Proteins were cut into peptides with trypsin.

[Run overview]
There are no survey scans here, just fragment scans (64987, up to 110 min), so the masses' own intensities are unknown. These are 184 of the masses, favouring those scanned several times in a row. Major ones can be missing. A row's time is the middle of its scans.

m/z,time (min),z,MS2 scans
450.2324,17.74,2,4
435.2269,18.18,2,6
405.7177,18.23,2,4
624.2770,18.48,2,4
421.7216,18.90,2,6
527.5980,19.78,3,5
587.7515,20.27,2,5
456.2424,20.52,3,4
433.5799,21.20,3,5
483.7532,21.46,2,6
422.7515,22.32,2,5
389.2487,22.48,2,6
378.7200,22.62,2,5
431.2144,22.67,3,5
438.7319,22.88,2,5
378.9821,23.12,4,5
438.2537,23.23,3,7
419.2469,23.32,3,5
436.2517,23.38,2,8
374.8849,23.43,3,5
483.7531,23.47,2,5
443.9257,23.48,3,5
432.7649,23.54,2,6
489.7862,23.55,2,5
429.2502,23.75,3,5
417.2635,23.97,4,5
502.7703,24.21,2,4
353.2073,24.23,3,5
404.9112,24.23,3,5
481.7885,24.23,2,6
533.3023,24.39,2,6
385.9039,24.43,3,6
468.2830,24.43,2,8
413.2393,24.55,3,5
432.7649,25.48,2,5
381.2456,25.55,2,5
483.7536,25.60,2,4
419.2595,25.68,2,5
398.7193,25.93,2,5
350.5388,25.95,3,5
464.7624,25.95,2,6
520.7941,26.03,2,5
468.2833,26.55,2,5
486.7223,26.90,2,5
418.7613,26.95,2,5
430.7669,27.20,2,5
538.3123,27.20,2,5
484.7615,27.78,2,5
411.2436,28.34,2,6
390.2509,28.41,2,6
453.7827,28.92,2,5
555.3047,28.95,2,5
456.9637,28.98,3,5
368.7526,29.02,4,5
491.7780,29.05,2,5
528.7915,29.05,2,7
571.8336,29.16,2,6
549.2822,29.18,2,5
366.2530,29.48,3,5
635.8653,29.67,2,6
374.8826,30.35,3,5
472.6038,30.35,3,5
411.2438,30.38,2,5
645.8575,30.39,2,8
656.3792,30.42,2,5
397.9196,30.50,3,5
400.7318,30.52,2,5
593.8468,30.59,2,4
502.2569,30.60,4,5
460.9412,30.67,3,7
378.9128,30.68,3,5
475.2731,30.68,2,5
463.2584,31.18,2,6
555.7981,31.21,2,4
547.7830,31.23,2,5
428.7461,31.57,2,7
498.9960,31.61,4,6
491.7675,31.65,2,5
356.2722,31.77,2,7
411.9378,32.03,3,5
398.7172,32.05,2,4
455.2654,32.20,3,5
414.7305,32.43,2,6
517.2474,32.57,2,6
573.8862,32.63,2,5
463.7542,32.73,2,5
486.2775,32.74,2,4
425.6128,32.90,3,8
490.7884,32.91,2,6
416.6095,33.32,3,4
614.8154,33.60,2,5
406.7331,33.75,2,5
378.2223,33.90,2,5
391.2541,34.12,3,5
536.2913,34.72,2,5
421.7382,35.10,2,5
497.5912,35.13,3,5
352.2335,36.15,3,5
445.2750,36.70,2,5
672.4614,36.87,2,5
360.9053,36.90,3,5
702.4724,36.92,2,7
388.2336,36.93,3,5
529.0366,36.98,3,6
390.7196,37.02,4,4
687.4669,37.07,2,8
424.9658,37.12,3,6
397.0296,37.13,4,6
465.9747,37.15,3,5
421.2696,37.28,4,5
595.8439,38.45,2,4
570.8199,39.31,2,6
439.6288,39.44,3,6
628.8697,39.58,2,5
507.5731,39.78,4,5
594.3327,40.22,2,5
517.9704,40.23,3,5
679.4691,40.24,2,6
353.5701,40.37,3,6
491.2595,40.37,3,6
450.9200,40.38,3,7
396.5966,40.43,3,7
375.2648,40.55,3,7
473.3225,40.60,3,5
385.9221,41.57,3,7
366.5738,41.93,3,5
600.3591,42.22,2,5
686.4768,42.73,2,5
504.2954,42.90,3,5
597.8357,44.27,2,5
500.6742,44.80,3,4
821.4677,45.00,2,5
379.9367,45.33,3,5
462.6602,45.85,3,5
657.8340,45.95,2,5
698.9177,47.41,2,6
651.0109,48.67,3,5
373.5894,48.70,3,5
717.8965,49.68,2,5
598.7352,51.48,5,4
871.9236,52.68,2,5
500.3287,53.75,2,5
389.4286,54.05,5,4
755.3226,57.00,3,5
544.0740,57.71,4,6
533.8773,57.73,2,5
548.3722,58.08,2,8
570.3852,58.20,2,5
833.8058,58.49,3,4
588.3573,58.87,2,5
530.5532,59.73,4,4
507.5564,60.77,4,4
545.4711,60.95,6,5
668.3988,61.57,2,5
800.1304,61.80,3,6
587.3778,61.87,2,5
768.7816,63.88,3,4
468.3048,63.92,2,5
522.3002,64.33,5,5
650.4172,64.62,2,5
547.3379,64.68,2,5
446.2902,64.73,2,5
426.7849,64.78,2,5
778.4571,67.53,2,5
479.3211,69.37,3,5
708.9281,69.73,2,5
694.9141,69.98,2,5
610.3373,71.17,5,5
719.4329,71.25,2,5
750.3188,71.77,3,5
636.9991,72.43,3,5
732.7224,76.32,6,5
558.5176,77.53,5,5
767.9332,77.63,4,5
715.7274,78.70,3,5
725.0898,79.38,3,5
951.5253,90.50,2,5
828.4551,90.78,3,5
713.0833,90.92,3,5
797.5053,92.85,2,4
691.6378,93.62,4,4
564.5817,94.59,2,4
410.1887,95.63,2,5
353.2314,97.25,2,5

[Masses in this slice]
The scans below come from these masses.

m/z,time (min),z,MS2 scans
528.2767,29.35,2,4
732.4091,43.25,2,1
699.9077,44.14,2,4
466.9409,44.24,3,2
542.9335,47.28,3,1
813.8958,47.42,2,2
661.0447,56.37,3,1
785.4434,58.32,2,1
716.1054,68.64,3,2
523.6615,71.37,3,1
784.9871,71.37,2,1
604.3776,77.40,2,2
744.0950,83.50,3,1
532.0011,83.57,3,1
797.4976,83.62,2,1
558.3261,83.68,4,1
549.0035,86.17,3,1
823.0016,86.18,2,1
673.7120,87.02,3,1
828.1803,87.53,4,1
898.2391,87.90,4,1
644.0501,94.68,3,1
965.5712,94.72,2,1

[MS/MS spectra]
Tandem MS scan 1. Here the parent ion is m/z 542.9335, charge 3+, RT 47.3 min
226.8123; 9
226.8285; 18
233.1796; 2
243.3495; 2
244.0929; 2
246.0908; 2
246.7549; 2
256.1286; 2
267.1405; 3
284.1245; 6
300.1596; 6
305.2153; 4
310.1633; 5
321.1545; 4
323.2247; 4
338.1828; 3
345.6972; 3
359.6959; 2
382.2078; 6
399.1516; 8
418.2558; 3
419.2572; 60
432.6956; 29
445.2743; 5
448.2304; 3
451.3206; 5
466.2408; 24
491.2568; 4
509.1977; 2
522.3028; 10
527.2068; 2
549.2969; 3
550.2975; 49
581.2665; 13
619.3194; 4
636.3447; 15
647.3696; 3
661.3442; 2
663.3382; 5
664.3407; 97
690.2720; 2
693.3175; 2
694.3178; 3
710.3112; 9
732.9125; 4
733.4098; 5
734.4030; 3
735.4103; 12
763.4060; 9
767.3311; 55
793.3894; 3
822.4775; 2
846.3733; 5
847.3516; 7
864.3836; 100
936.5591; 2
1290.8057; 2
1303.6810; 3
Best candidate: [+304.2071]-NMNVPGEDQYR (very strong)
Interpreted peaks:
| m/z | ion |
|---|---|
| 864.38 | y7 |
| 664.34 | b3 |
| 419.26 | b1 |
| 767.33 | y6 |
| 550.30 | b2 |
| 432.70 | y7^2 |
| 466.24 | y3 |
| 636.34 | a3 |
| 581.27 | y4 |
| 735.41 | a4 |
| 522.30 | a2 |
| 710.31 | y5 |
| 763.41 | b4 |
| 399.15 | int PGED |
| 847.35 | y7-17 |
| 284.12 | int PGE |
| 846.37 | y7-18 |
| 305.22 | tag ion |
| 321.15 | y2-17 |
| 338.18 | y2 |
| 448.23 | y3-18 |
| 527.21 | int PGEDQ |
| 690.27 | int PGEDQY |
| 246.09 | int MN |
| 244.09 | int DQ |

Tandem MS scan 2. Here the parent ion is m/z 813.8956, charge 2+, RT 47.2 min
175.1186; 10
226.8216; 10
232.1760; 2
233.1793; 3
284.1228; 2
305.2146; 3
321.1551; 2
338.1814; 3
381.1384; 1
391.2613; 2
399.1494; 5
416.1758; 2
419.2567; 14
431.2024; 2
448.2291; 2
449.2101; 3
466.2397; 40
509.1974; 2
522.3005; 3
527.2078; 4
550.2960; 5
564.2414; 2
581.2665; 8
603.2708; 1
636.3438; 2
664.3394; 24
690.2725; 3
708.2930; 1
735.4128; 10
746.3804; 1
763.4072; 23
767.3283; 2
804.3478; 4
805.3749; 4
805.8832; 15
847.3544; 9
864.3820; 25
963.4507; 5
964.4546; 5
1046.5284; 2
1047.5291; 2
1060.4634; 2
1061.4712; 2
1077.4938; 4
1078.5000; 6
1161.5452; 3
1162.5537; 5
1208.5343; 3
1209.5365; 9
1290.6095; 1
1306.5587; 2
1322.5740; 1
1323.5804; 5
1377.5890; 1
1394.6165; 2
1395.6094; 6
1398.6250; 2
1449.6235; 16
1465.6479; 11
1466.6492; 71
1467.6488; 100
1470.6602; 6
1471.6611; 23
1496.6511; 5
Same neutral mass as scan 1, at another charge and at about the same time. Recurring here: that scan's b2, b3, b4, y2, y3, y4, y6 and y7.
Best candidate: [+304.2071]-NMNVPGEDQYR (very strong)
Interpreted peaks:
| m/z | ion |
|---|---|
| 466.24 | y3 |
| 864.38 | y7 |
| 664.34 | b3 |
| 763.41 | b4 |
| 419.26 | b1 |
| 175.12 | y1 |
| 735.41 | a4 |
| 847.35 | y7-17 |
| 581.27 | y4 |
| 550.30 | b2 |
| 964.45 | y8 13C |
| 399.15 | int PGED |
| 963.45 | y8 |
| 805.37 | p-17^2 |
| 527.21 | int PGEDQ |
| 1077.49 | y9 |
| 1208.53 | y10 |
| 522.30 | a2 |
| 1161.55 | b8 |
| 305.21 | tag ion |
| 338.18 | y2 |
| 449.21 | y3-17 |
| 690.27 | int PGEDQY |
| 636.34 | a3 |
| 448.23 | y3-18 |
| 564.24 | y4-17 |
| 321.16 | y2-17 |
| 284.12 | int PGE |
| 1047.53 | b7 13C |
| 391.26 | a1 |
| 1046.53 | b7 |
| 1060.46 | y9-17 |
| 767.33 | y6 |
| 746.38 | b4-17 |

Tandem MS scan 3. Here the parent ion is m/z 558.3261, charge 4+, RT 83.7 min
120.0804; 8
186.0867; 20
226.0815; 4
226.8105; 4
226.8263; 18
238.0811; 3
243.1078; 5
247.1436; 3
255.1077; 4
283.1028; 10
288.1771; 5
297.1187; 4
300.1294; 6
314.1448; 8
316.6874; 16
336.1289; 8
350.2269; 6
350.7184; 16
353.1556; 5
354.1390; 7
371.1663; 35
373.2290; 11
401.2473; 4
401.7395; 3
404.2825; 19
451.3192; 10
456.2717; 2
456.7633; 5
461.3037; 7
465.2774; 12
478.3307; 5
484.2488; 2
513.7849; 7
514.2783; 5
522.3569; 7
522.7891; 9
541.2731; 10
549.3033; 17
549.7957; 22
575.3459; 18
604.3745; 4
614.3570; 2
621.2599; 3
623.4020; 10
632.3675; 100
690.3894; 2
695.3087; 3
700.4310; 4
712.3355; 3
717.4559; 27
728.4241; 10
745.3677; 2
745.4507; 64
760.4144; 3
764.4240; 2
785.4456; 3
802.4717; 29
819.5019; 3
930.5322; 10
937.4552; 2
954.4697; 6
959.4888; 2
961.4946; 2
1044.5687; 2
Best candidate: [+304.2071]-VGNGIGQNAFVFVTAK[+304.2071] (very strong)
Interpreted peaks:
| m/z | ion |
|---|---|
| 632.37 | b4 |
| 745.45 | b5 |
| 371.17 | int GQNA |
| 802.47 | b6 |
| 717.46 | a5 |
| 186.09 | int GQ |
| 404.28 | b1 |
| 575.35 | b3 |
| 451.32 | y1 |
| 930.53 | b7 |
| 623.40 | y3 |
| 728.42 | b5-17 |
| 120.08 | F immonium |
| 314.14 | int QNA |
| 461.30 | b2 |
| 522.36 | y2 |
| 300.13 | int GQN |
| 243.11 | int QN |
| 604.37 | a4 |
| 247.14 | int FV |
| 785.45 | b6-17 |
| 614.36 | b4-18 |
| 1044.57 | b8 |

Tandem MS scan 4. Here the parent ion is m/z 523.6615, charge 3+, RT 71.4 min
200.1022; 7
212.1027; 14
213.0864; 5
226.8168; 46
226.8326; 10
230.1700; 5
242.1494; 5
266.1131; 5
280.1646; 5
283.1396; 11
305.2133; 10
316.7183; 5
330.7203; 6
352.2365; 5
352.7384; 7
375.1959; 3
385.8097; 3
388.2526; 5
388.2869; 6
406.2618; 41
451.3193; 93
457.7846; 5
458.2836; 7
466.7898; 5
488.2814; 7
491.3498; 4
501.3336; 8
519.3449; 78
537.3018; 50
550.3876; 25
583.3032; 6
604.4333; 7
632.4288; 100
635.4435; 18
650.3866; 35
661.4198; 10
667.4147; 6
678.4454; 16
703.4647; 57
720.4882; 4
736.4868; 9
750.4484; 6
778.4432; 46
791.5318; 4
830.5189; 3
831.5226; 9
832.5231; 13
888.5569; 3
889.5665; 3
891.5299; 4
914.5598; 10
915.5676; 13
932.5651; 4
Best candidate: [+304.2071]-TMLQIQVK[+304.2071] (very strong)
Interpreted peaks:
| m/z | ion |
|---|---|
| 451.32 | y1 |
| 537.30 | b2 |
| 778.44 | b4 |
| 406.26 | b1 |
| 650.39 | b3 |
| 550.39 | y2 |
| 678.45 | y3 |
| 305.21 | tag ion |
| 661.42 | y3-17 |
| 750.45 | a4 |
| 791.53 | y4 |
| 891.53 | b5 |

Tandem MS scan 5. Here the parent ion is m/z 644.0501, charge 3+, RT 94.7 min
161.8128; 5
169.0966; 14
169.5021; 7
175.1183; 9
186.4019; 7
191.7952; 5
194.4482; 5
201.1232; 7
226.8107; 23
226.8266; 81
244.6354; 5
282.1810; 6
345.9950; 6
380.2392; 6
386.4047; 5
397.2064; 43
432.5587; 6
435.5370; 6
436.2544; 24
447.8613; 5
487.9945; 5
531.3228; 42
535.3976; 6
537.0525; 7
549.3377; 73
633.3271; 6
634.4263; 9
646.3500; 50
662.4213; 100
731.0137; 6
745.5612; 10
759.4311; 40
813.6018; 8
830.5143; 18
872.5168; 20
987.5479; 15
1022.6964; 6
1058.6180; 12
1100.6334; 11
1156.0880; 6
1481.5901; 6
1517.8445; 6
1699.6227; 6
Best candidate: [+304.2071]-MIIPALDLIDGTVVR (very strong)
Interpreted peaks:
| m/z | ion |
|---|---|
| 662.42 | b3 |
| 549.34 | b2 |
| 646.35 | y6 |
| 397.21 | int PALD |
| 531.32 | y5 |
| 759.43 | y7 |
| 436.25 | b1 |
| 872.52 | y8 |
| 830.51 | b5 |
| 987.55 | y9 |
| 169.10 | int PA |
| 1058.62 | b7 |
| 1100.63 | y10 |
| 634.43 | a3 |
| 175.12 | y1 |
| 201.12 | int TV |
| 282.18 | int IPA |

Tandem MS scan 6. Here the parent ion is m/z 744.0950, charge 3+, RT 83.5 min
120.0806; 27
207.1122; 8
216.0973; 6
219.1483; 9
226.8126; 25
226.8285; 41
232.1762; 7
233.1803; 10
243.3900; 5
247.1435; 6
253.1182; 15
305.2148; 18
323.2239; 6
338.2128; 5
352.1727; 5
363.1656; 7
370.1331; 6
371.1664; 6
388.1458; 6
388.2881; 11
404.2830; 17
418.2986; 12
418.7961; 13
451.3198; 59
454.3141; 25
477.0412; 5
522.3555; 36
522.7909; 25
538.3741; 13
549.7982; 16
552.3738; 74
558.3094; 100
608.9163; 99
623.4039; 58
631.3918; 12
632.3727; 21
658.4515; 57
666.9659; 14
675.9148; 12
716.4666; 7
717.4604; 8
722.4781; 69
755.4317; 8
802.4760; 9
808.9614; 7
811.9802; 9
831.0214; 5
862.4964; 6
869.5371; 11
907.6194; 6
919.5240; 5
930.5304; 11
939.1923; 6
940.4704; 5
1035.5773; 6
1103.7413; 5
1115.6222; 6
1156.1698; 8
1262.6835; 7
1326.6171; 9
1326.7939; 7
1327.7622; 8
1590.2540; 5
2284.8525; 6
Same neutral mass as scan 3, in a different charge state and at about the same time. Shared peaks include scan 3's b1, b4, b6, b7, y1, y2 and y3.
Best candidate: [+304.2071]-VGNGIGQNAFVFVTAK[+304.2071] (strong)
Interpreted peaks:
| m/z | ion |
|---|---|
| 722.48 | y4 |
| 451.32 | y1 |
| 623.40 | y3 |
| 522.36 | y2 |
| 120.08 | F immonium |
| 632.37 | b4 |
| 305.21 | tag ion |
| 404.28 | b1 |
| 930.53 | b7 |
| 869.54 | y5 |
| 802.48 | b6 |
| 1262.68 | b10 |
| 371.17 | int GQNA |
| 1115.62 | b9 |

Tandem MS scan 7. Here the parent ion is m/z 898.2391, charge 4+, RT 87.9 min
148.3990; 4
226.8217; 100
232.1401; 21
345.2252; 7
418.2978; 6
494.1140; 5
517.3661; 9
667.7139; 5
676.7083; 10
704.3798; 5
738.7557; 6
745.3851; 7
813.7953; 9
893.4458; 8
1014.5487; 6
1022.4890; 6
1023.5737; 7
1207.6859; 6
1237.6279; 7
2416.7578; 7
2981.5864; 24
Best candidate: unknown

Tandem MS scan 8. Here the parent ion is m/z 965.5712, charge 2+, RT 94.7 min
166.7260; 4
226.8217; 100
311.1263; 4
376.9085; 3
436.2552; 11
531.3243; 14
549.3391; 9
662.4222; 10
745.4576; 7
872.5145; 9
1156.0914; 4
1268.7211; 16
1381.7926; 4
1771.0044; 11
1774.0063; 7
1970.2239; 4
The same neutral mass as scan 5, at another charge and at about the same time. Shared peaks include that scan's b1, b2, b3, y5 and y8.
Best candidate: [+304.2071]-MIIPALDLIDGTVVR (strong)
Interpreted peaks:
| m/z | ion |
|---|---|
| 1268.72 | y12 |
| 531.32 | y5 |
| 436.26 | b1 |
| 662.42 | b3 |
| 549.34 | b2 |
| 872.51 | y8 |
| 1381.79 | y13 |

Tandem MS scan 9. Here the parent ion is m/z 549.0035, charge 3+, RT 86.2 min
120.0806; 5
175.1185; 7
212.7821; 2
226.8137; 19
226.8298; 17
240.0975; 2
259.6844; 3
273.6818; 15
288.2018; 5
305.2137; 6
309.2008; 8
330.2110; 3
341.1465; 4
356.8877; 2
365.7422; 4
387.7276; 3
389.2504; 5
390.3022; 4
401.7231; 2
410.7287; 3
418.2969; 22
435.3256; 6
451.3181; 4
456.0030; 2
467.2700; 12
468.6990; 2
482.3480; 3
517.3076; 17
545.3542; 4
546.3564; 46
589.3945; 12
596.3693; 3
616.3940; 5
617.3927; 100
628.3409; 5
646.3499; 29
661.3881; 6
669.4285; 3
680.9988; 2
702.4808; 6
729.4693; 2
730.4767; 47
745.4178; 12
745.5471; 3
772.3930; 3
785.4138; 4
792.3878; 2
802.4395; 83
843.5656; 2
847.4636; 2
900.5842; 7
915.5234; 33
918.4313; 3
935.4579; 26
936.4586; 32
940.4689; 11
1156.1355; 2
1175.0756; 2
Best candidate: [+304.2071]-LQALLGVEQTIR (very strong)
Interpreted peaks:
| m/z | ion |
|---|---|
| 617.39 | b3 |
| 802.44 | y7 |
| 730.48 | b4 |
| 546.36 | b2 |
| 915.52 | y8 |
| 646.35 | y5 |
| 418.30 | b1 |
| 517.31 | y4 |
| 745.42 | y6 |
| 589.39 | a3 |
| 175.12 | y1 |
| 900.58 | b6 |
| 305.21 | tag ion |
| 702.48 | a4 |
| 288.20 | y2 |
| 389.25 | y3 |
| 628.34 | y5-18 |
| 390.30 | a1 |
| 785.41 | y7-17 |
| 401.72 | y7^2 |
| 843.57 | b5 |

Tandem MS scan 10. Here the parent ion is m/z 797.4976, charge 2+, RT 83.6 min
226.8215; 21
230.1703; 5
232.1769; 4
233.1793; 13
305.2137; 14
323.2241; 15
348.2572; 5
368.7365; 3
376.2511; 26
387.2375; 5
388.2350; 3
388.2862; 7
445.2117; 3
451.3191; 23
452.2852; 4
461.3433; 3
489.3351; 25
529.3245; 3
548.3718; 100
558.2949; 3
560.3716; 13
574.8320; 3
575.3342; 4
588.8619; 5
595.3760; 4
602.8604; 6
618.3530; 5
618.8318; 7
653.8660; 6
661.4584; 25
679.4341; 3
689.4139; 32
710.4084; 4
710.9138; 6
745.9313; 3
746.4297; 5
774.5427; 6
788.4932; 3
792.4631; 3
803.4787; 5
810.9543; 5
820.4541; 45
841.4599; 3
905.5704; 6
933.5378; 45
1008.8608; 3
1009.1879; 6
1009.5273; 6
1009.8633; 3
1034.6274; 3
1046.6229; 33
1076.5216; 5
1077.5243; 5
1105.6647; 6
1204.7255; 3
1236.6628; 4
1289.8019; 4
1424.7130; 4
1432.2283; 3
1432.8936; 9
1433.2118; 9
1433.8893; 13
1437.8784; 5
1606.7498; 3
Best candidate: [+304.2071]-AIAEMILPK[+304.2071] (very strong)
Interpreted peaks:
| m/z | ion |
|---|---|
| 548.37 | y2 |
| 820.45 | b5 |
| 933.54 | b6 |
| 1046.62 | b7 |
| 689.41 | b4 |
| 376.25 | b1 |
| 489.34 | b2 |
| 661.46 | y3 |
| 451.32 | y1 |
| 305.21 | tag ion |
| 560.37 | b3 |
| 1105.66 | y7 |
| 774.54 | y4 |
| 348.26 | a1 |
| 788.49 | p-18^2 |
| 461.34 | a2 |
| 792.46 | a5 |
| 445.21 | int IAEM |
| 1034.63 | y6 |

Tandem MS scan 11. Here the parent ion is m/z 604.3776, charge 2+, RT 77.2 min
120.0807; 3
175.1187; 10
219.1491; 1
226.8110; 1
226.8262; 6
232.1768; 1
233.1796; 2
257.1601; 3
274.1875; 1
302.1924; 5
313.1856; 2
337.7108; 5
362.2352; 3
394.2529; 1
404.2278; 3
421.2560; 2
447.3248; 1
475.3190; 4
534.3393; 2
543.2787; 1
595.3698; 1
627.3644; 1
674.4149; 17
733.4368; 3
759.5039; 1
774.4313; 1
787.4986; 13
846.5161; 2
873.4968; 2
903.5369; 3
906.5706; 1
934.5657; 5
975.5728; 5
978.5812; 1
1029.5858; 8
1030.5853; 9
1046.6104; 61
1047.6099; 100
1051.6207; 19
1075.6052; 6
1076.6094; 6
Best candidate: [+304.2071]-GIQALFVR (very strong)
Interpreted peaks:
| m/z | ion |
|---|---|
| 674.41 | b4 |
| 787.50 | b5 |
| 175.12 | y1 |
| 934.57 | b6 |
| 475.32 | b2 |
| 257.16 | y2-17 |
| 120.08 | F immonium |
| 362.24 | b1 |
| 404.23 | y3-17 |
| 733.44 | y6 |
| 421.26 | y3 |
| 313.19 | int IQA |
| 846.52 | y7 |
| 534.34 | y4 |
| 759.50 | a5 |
| 274.19 | y2 |
| 447.32 | a2 |
| 906.57 | a6 |
| 595.37 | p-18^2 |

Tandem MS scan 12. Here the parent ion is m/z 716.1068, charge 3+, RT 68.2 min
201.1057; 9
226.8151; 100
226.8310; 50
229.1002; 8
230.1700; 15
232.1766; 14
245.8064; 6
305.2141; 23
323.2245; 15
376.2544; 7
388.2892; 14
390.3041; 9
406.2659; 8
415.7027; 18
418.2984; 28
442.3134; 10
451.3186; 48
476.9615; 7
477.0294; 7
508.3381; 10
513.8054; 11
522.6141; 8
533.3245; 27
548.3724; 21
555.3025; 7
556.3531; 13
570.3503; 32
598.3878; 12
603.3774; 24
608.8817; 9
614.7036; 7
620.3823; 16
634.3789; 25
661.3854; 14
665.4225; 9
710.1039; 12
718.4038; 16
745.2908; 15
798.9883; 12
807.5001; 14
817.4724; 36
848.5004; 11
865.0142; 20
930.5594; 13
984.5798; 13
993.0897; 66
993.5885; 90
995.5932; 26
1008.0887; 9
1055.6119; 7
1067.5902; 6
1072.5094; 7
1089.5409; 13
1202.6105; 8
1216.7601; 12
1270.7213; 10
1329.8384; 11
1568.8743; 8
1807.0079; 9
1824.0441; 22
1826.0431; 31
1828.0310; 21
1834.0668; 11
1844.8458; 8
Best candidate: [+304.2071]-IDQGVLTTMK[+304.2071]K[+304.2071] (very strong)
Interpreted peaks:
| m/z | ion |
|---|---|
| 451.32 | y1 |
| 817.47 | b5 |
| 418.30 | b1 |
| 533.32 | b2 |
| 305.21 | tag ion |
| 865.01 | y10^2 |
| 718.40 | b4 |
| 661.39 | b3 |
| 807.50 | y9^2 |
| 930.56 | b6 |
| 710.10 | p-18^3 |
| 798.99 | y9-17^2 |
| 1216.76 | y5 |
| 848.50 | b10^2 |
| 1329.84 | y6 |
| 442.31 | y2^2 |
| 665.42 | y6^2 |
| 608.88 | y5^2 |
| 390.30 | a1 |

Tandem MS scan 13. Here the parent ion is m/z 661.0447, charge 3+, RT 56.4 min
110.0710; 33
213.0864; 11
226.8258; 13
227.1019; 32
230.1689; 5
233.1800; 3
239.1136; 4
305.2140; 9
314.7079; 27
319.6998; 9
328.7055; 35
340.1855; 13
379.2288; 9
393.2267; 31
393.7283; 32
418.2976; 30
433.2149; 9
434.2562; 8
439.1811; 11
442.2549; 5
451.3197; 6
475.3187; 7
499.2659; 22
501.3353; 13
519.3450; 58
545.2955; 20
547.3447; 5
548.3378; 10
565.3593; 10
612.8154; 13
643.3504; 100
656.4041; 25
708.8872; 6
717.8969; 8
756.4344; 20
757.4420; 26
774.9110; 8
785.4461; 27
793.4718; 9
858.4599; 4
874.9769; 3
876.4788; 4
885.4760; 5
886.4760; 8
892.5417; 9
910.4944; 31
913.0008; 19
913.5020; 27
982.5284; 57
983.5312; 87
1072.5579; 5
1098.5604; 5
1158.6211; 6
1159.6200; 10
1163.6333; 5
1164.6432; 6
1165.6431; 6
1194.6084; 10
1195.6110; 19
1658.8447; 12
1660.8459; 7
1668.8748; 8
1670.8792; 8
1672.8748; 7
Best candidate: [+304.2071]-ELN[+0.9840]GRVDVVENK[+304.2071] (moderate)
Interpreted peaks:
| m/z | ion |
|---|---|
| 519.35 | a2 |
| 545.30 | b7^2 |
| 548.34 | y2-17 |
| 565.36 | y2 |
| 305.21 | tag ion |
| 892.54 | y5 |
| 793.47 | y4 |
| 434.26 | b1 |
| 717.90 | y10^2 |
| 708.89 | b10^2 |
| 451.32 | y1 |
| 547.34 | b2 |
| 1072.56 | b7-17 |
| 858.46 | b5-17 |

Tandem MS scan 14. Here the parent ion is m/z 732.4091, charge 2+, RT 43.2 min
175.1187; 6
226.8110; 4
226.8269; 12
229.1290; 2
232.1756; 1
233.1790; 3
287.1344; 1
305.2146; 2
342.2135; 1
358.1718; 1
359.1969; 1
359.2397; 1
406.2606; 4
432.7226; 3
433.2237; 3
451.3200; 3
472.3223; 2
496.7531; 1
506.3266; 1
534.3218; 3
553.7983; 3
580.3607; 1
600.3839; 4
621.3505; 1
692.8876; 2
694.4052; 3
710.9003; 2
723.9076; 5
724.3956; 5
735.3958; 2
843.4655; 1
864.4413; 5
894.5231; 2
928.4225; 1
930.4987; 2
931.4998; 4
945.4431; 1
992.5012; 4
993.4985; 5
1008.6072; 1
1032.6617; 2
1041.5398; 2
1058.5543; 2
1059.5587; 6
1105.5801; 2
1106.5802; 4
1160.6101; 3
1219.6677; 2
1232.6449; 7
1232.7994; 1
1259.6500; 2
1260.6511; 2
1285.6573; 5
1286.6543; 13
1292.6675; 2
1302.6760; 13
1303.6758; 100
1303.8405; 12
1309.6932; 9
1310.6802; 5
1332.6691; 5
Best candidate: [+304.2071]-TQSNEQLLAR (very strong)
Interpreted peaks:
| m/z | ion |
|---|---|
| 175.12 | y1 |
| 864.44 | b5 |
| 600.38 | y5 |
| 406.26 | b1 |
| 992.50 | b6 |
| 534.32 | b2 |
| 930.50 | y8 |
| 1058.55 | y9 |
| 305.21 | tag ion |
| 735.40 | b4 |
| 229.13 | y2-17 |
| 1041.54 | y9-17 |
| 472.32 | y4 |
| 1105.58 | b7 |
| 359.24 | y3 |
| 621.35 | b3 |
| 843.47 | y7 |
| 506.33 | a2 |
| 342.21 | y3-17 |

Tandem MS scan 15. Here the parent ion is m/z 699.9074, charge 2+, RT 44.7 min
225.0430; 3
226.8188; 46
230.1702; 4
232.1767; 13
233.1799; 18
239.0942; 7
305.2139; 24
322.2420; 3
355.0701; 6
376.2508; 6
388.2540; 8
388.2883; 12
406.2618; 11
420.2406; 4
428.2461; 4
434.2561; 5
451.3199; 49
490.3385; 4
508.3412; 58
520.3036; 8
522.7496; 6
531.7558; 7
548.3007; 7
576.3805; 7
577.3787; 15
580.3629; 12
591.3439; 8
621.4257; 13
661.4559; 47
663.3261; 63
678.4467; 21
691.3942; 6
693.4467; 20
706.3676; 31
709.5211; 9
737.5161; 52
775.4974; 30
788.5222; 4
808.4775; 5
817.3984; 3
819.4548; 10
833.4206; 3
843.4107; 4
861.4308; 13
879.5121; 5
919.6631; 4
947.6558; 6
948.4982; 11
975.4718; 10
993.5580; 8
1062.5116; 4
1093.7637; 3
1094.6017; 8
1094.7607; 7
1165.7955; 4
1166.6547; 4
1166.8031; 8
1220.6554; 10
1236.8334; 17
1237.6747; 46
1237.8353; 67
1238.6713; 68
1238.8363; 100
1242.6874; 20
Best candidate: [+304.2071]-TNADLEK[+304.2071] (very strong)
Interpreted peaks:
| m/z | ion |
|---|---|
| 451.32 | y1 |
| 706.37 | b4 |
| 305.21 | tag ion |
| 693.45 | y3 |
| 580.36 | y2 |
| 948.50 | b6 |
| 406.26 | b1 |
| 819.45 | b5 |
| 993.56 | y6 |
| 591.34 | b3 |
| 520.30 | b2 |
| 691.39 | p-17^2 |
| 808.48 | y4 |
| 879.51 | y5 |
Likely interfering peptide: [+304.2071]-ENDPTNSM[+15.9949]NPGIGK[+304.2071], 3+, precursor 700.03. Ions: y2 508.34, b2 548.30, y3 621.43, b3 663.33, y4 678.45, y5 775.50, b5 861.43, b6 975.47

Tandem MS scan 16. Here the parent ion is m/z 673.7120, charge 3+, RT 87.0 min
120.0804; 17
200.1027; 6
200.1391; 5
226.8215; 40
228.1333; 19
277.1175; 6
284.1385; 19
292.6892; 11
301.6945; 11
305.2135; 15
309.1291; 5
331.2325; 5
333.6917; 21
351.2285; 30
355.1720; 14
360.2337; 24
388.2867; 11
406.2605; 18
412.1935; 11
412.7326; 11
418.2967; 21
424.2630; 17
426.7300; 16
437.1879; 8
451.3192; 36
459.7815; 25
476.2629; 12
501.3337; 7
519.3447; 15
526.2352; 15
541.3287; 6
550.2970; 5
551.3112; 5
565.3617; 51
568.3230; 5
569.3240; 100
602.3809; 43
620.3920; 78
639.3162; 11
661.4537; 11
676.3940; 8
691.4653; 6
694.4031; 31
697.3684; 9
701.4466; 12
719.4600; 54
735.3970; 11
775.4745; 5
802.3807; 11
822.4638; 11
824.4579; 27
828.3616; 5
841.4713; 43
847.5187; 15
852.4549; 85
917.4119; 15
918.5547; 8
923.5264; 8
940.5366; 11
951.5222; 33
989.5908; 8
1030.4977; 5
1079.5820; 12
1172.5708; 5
Best candidate: [+304.2071]-TYPWVQVFENK[+304.2071] (very strong)
Interpreted peaks:
| m/z | ion |
|---|---|
| 569.32 | b2 |
| 852.45 | b4 |
| 565.36 | y2 |
| 841.47 | y4 |
| 451.32 | y1 |
| 951.52 | b5 |
| 694.40 | y3 |
| 824.46 | a4 |
| 284.14 | int PW |
| 228.13 | int VQ |
| 406.26 | b1 |
| 120.08 | F immonium |
| 305.21 | tag ion |
| 1079.58 | b6 |
| 940.54 | y5 |
| 676.39 | y3-18 |
| 923.53 | a5 |
| 277.12 | int FE |
| 541.33 | a2 |
| 551.31 | b2-18 |
| 200.14 | int VQ-28 |
Likely interfering peptide: [+304.2071]-ITTVQAAIDYINGHQA, 3+, precursor 673.70. Ions: y3 355.17, y4 412.19, b2 519.34, y5 526.24, b3 620.39, y6 639.32, b4 719.46, y7 802.38, b5 847.52, y8 917.41, b6 918.55, b7 989.59, y9 1030.50, y11 1172.57

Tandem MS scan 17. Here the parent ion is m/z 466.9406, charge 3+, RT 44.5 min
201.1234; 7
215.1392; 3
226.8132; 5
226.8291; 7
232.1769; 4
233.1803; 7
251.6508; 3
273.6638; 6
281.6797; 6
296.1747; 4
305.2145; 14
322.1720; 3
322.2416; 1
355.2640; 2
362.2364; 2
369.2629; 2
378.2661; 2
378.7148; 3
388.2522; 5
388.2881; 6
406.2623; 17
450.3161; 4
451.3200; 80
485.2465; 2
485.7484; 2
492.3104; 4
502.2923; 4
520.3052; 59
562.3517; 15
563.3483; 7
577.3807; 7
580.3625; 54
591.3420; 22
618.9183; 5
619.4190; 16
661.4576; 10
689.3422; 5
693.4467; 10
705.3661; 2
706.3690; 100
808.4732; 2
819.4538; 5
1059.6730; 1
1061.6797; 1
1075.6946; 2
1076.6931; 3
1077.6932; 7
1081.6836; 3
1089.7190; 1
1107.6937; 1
The same neutral mass as scan 15, in a different charge state and at about the same time. Shared peaks include scan 15's b2, b3, b4, b5, y1, y2, y3 and y4.
Best candidate: [+304.2071]-TNADLEK[+304.2071] (very strong)
Interpreted peaks:
| m/z | ion |
|---|---|
| 706.37 | b4 |
| 451.32 | y1 |
| 520.31 | b2 |
| 580.36 | y2 |
| 591.34 | b3 |
| 406.26 | b1 |
| 562.35 | y2-18 |
| 305.21 | tag ion |
| 693.45 | y3 |
| 563.35 | a3 |
| 281.68 | y2-18^2 |
| 819.45 | b5 |
| 689.34 | b4-17 |
| 492.31 | a2 |
| 502.29 | b2-18 |
| 808.47 | y4 |
| 378.27 | a1 |

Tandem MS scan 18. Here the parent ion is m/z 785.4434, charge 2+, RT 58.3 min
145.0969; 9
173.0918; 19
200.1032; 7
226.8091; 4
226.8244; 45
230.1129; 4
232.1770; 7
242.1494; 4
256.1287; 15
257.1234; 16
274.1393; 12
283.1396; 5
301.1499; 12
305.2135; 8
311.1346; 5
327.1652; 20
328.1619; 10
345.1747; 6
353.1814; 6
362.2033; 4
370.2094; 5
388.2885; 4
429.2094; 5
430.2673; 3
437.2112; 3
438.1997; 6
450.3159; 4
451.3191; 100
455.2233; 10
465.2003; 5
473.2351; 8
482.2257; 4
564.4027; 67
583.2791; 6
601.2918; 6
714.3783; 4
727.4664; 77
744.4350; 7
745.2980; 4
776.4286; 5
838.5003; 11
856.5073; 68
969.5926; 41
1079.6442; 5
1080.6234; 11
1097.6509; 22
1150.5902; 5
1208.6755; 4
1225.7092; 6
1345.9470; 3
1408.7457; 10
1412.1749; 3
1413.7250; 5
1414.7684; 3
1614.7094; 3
Best candidate: TATAQQLEYLK[+304.2071] (very strong)
Interpreted peaks:
| m/z | ion |
|---|---|
| 451.32 | y1 |
| 727.47 | y3 |
| 856.51 | y4 |
| 564.40 | y2 |
| 969.59 | y5 |
| 1097.65 | y6 |
| 327.17 | b4-18 |
| 173.09 | b2 |
| 257.12 | int QQ |
| 256.13 | b3-18 |
| 301.15 | int TAQ |
| 274.14 | b3 |
| 1080.62 | y6-17 |
| 838.50 | y4-18 |
| 455.22 | b5-18 |
| 328.16 | int AQQ |
| 145.10 | a2 |
| 305.21 | tag ion |
| 473.24 | b5 |
| 200.10 | int AQ |
| 345.17 | b4 |
| 601.29 | b6 |
| 1225.71 | y7 |
| 583.28 | b6-18 |
| 283.14 | int TAQ-18 |
| 1079.64 | y6-18 |
| 429.21 | int TAQQ |
| 370.21 | int QQL |
| 714.38 | b7 |
| 1208.68 | y7-17 |
| 242.15 | int QL |

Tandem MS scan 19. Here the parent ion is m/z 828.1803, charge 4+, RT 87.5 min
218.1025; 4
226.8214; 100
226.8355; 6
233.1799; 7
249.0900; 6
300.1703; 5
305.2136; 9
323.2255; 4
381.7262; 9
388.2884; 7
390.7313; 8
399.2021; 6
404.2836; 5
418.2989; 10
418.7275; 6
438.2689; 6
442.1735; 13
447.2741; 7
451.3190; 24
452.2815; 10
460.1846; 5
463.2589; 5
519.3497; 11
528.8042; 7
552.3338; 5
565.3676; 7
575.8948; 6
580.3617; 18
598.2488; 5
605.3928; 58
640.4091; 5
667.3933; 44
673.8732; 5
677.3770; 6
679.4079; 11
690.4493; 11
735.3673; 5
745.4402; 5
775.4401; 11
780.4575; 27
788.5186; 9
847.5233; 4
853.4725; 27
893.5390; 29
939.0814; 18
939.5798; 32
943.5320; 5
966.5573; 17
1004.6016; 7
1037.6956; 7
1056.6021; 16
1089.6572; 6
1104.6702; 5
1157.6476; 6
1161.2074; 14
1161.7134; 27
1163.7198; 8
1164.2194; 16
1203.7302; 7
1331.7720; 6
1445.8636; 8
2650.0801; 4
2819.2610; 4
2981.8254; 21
Best candidate: [+304.2071]-FLNTLYTM[+15.9949]GPSPEPNM[+15.9949]TILWSEK[+304.2071] (very strong)
Interpreted peaks:
| m/z | ion |
|---|---|
| 667.39 | y3 |
| 893.54 | b5 |
| 853.47 | y4 |
| 780.46 | b4 |
| 451.32 | y1 |
| 580.36 | y2 |
| 966.56 | y5 |
| 1056.60 | b6 |
| 679.41 | b3 |
| 452.28 | b1 |
| 305.21 | tag ion |
| 565.37 | b2 |
| 1157.65 | b7 |
| 418.73 | y4-17^2 |
| 460.18 | int PNM[+15.9949]T |

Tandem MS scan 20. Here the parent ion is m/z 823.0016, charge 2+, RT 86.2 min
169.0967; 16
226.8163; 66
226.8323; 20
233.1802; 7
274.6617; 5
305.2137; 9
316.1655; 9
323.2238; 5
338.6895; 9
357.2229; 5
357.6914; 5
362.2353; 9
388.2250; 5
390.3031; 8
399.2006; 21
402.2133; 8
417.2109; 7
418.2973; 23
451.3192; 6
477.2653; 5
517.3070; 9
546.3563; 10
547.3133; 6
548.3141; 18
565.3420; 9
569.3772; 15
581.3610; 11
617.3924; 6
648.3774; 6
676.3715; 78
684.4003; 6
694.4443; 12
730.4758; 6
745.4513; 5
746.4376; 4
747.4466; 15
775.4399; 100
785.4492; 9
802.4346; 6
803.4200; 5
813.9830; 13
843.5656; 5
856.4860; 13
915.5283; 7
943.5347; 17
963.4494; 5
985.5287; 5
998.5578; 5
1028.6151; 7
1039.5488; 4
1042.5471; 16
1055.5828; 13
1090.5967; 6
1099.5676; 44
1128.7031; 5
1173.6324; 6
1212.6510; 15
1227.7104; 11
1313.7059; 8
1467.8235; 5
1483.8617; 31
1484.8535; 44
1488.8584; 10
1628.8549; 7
The same neutral mass as scan 9, in a different charge state and at about the same time. Recurring here: that scan's b1, b2, b3, b4, b5, y4, y7 and y8.
Best candidate: [+304.2071]-LQALLGVEQTIR (strong)
Interpreted peaks:
| m/z | ion |
|---|---|
| 418.30 | b1 |
| 813.98 | p-18^2 |
| 1227.71 | y11 |
| 546.36 | b2 |
| 305.21 | tag ion |
| 517.31 | y4 |
| 390.30 | a1 |
| 915.53 | y8 |
| 1028.62 | y9 |
| 730.48 | b4 |
| 802.43 | y7 |
| 617.39 | b3 |
| 843.57 | b5 |
| 1128.70 | b8 |

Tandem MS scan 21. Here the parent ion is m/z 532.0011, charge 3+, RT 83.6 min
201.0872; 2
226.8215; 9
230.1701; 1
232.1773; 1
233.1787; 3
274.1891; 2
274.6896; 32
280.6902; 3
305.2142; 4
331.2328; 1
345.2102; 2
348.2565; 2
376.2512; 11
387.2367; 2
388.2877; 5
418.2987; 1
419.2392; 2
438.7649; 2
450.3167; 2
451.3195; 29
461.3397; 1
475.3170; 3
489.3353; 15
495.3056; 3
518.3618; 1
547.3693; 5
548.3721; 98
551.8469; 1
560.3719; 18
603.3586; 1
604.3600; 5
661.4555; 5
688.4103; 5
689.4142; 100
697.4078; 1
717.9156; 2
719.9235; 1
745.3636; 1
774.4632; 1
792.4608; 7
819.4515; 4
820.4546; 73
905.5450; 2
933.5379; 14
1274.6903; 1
Same neutral mass as scan 10, in a different charge state and at about the same time. Shared peaks include that scan's b2, b3, b4, b5, b6, y1, y2 and y3.
Best candidate: [+304.2071]-AIAEMILPK[+304.2071] (very strong)
Interpreted peaks:
| m/z | ion |
|---|---|
| 689.41 | b4 |
| 548.37 | y2 |
| 820.45 | b5 |
| 274.69 | y2^2 |
| 451.32 | y1 |
| 560.37 | b3 |
| 489.34 | b2 |
| 933.54 | b6 |
| 376.25 | b1 |
| 792.46 | a5 |
| 661.46 | y3 |
| 305.21 | tag ion |
| 905.55 | a6 |
| 201.09 | int AE |
| 348.26 | a1 |
| 461.34 | a2 |
| 331.23 | y3^2 |

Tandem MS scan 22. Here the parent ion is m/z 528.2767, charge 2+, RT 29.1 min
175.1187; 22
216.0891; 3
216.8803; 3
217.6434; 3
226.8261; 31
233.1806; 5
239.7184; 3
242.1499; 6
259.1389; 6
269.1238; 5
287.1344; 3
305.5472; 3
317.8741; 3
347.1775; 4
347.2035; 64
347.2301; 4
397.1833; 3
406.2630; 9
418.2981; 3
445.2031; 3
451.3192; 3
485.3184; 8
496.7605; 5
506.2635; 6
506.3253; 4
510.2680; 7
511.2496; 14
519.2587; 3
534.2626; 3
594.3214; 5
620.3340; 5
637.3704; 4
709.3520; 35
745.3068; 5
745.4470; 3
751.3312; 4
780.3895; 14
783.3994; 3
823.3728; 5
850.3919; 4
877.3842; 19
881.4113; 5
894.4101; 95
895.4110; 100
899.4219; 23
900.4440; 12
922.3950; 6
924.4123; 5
Best candidate: [+304.2071]-TMGDATR (strong)
Interpreted peaks:
| m/z | ion |
|---|---|
| 347.20 | y3 |
| 709.35 | b4 |
| 175.12 | y1 |
| 780.39 | b5 |
| 406.26 | b1 |
| 259.14 | y2-17 |
| 594.32 | b3 |
| 519.26 | y5 |
| 445.20 | y4-17 |

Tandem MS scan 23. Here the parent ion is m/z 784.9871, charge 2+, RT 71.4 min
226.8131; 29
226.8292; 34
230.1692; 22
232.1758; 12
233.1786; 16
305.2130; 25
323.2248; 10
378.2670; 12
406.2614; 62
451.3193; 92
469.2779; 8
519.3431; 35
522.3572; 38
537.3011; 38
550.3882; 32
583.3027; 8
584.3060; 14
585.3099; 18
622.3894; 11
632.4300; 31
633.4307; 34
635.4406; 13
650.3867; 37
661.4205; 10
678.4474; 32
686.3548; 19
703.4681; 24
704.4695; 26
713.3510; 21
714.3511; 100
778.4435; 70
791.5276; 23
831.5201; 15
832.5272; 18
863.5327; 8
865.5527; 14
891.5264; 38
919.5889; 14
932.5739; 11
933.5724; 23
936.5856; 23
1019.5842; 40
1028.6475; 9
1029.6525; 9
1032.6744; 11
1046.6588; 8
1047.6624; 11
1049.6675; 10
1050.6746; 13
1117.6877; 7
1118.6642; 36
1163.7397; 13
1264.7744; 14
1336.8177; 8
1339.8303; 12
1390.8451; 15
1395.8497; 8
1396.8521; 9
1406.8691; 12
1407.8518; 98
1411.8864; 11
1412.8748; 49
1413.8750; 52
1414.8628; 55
Same neutral mass as scan 4, at another charge and at about the same time. Recurring here: scan 4's b2, b3, b4, b5, y1, y2, y3 and y4.
Best candidate: [+304.2071]-TMLQIQVK[+304.2071] (very strong)
Interpreted peaks:
| m/z | ion |
|---|---|
| 451.32 | y1 |
| 778.44 | b4 |
| 406.26 | b1 |
| 1019.58 | b6 |
| 891.53 | b5 |
| 537.30 | b2 |
| 650.39 | b3 |
| 1118.66 | b7 |
| 550.39 | y2 |
| 678.45 | y3 |
| 305.21 | tag ion |
| 791.53 | y4 |
| 919.59 | y5 |
| 378.27 | a1 |
| 1032.67 | y6 |
| 622.39 | a3 |
| 661.42 | y3-17 |
| 863.53 | a5 |
| 469.28 | int QIQV |
Likely interfering peptide: [+304.2071]-TLLAQTIAK[+304.2071], 2+, precursor 784.01. Ions: b2 519.34, y2 522.36, b3 632.43, y3 635.44, b4 703.47, b5 831.52, b6 932.57

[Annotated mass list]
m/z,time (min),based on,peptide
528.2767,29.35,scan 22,[+304.2071]-TMGDATR
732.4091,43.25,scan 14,[+304.2071]-TQSNEQLLAR
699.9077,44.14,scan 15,[+304.2071]-TNADLEK[+304.2071]
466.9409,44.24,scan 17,[+304.2071]-TNADLEK[+304.2071]
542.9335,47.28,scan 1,[+304.2071]-NMNVPGEDQYR
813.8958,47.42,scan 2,[+304.2071]-NMNVPGEDQYR
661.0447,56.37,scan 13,[+304.2071]-ELN[+0.9840]GRVDVVENK[+304.2071] (uncertain)
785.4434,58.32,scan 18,TATAQQLEYLK[+304.2071]
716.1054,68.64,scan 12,[+304.2071]-IDQGVLTTMK[+304.2071]K[+304.2071]
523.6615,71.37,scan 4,[+304.2071]-TMLQIQVK[+304.2071]
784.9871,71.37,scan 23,[+304.2071]-TMLQIQVK[+304.2071]
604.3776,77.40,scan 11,[+304.2071]-GIQALFVR
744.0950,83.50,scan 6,[+304.2071]-VGNGIGQNAFVFVTAK[+304.2071]
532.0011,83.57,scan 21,[+304.2071]-AIAEMILPK[+304.2071]
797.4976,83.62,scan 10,[+304.2071]-AIAEMILPK[+304.2071]
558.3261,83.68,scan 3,[+304.2071]-VGNGIGQNAFVFVTAK[+304.2071]
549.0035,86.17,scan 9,[+304.2071]-LQALLGVEQTIR
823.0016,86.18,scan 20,[+304.2071]-LQALLGVEQTIR
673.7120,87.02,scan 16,[+304.2071]-TYPWVQVFENK[+304.2071]
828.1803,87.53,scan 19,[+304.2071]-FLNTLYTM[+15.9949]GPSPEPNM[+15.9949]TILWSEK[+304.2071]
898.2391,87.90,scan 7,unlabelled
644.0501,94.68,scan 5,[+304.2071]-MIIPALDLIDGTVVR
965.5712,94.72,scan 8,[+304.2071]-MIIPALDLIDGTVVR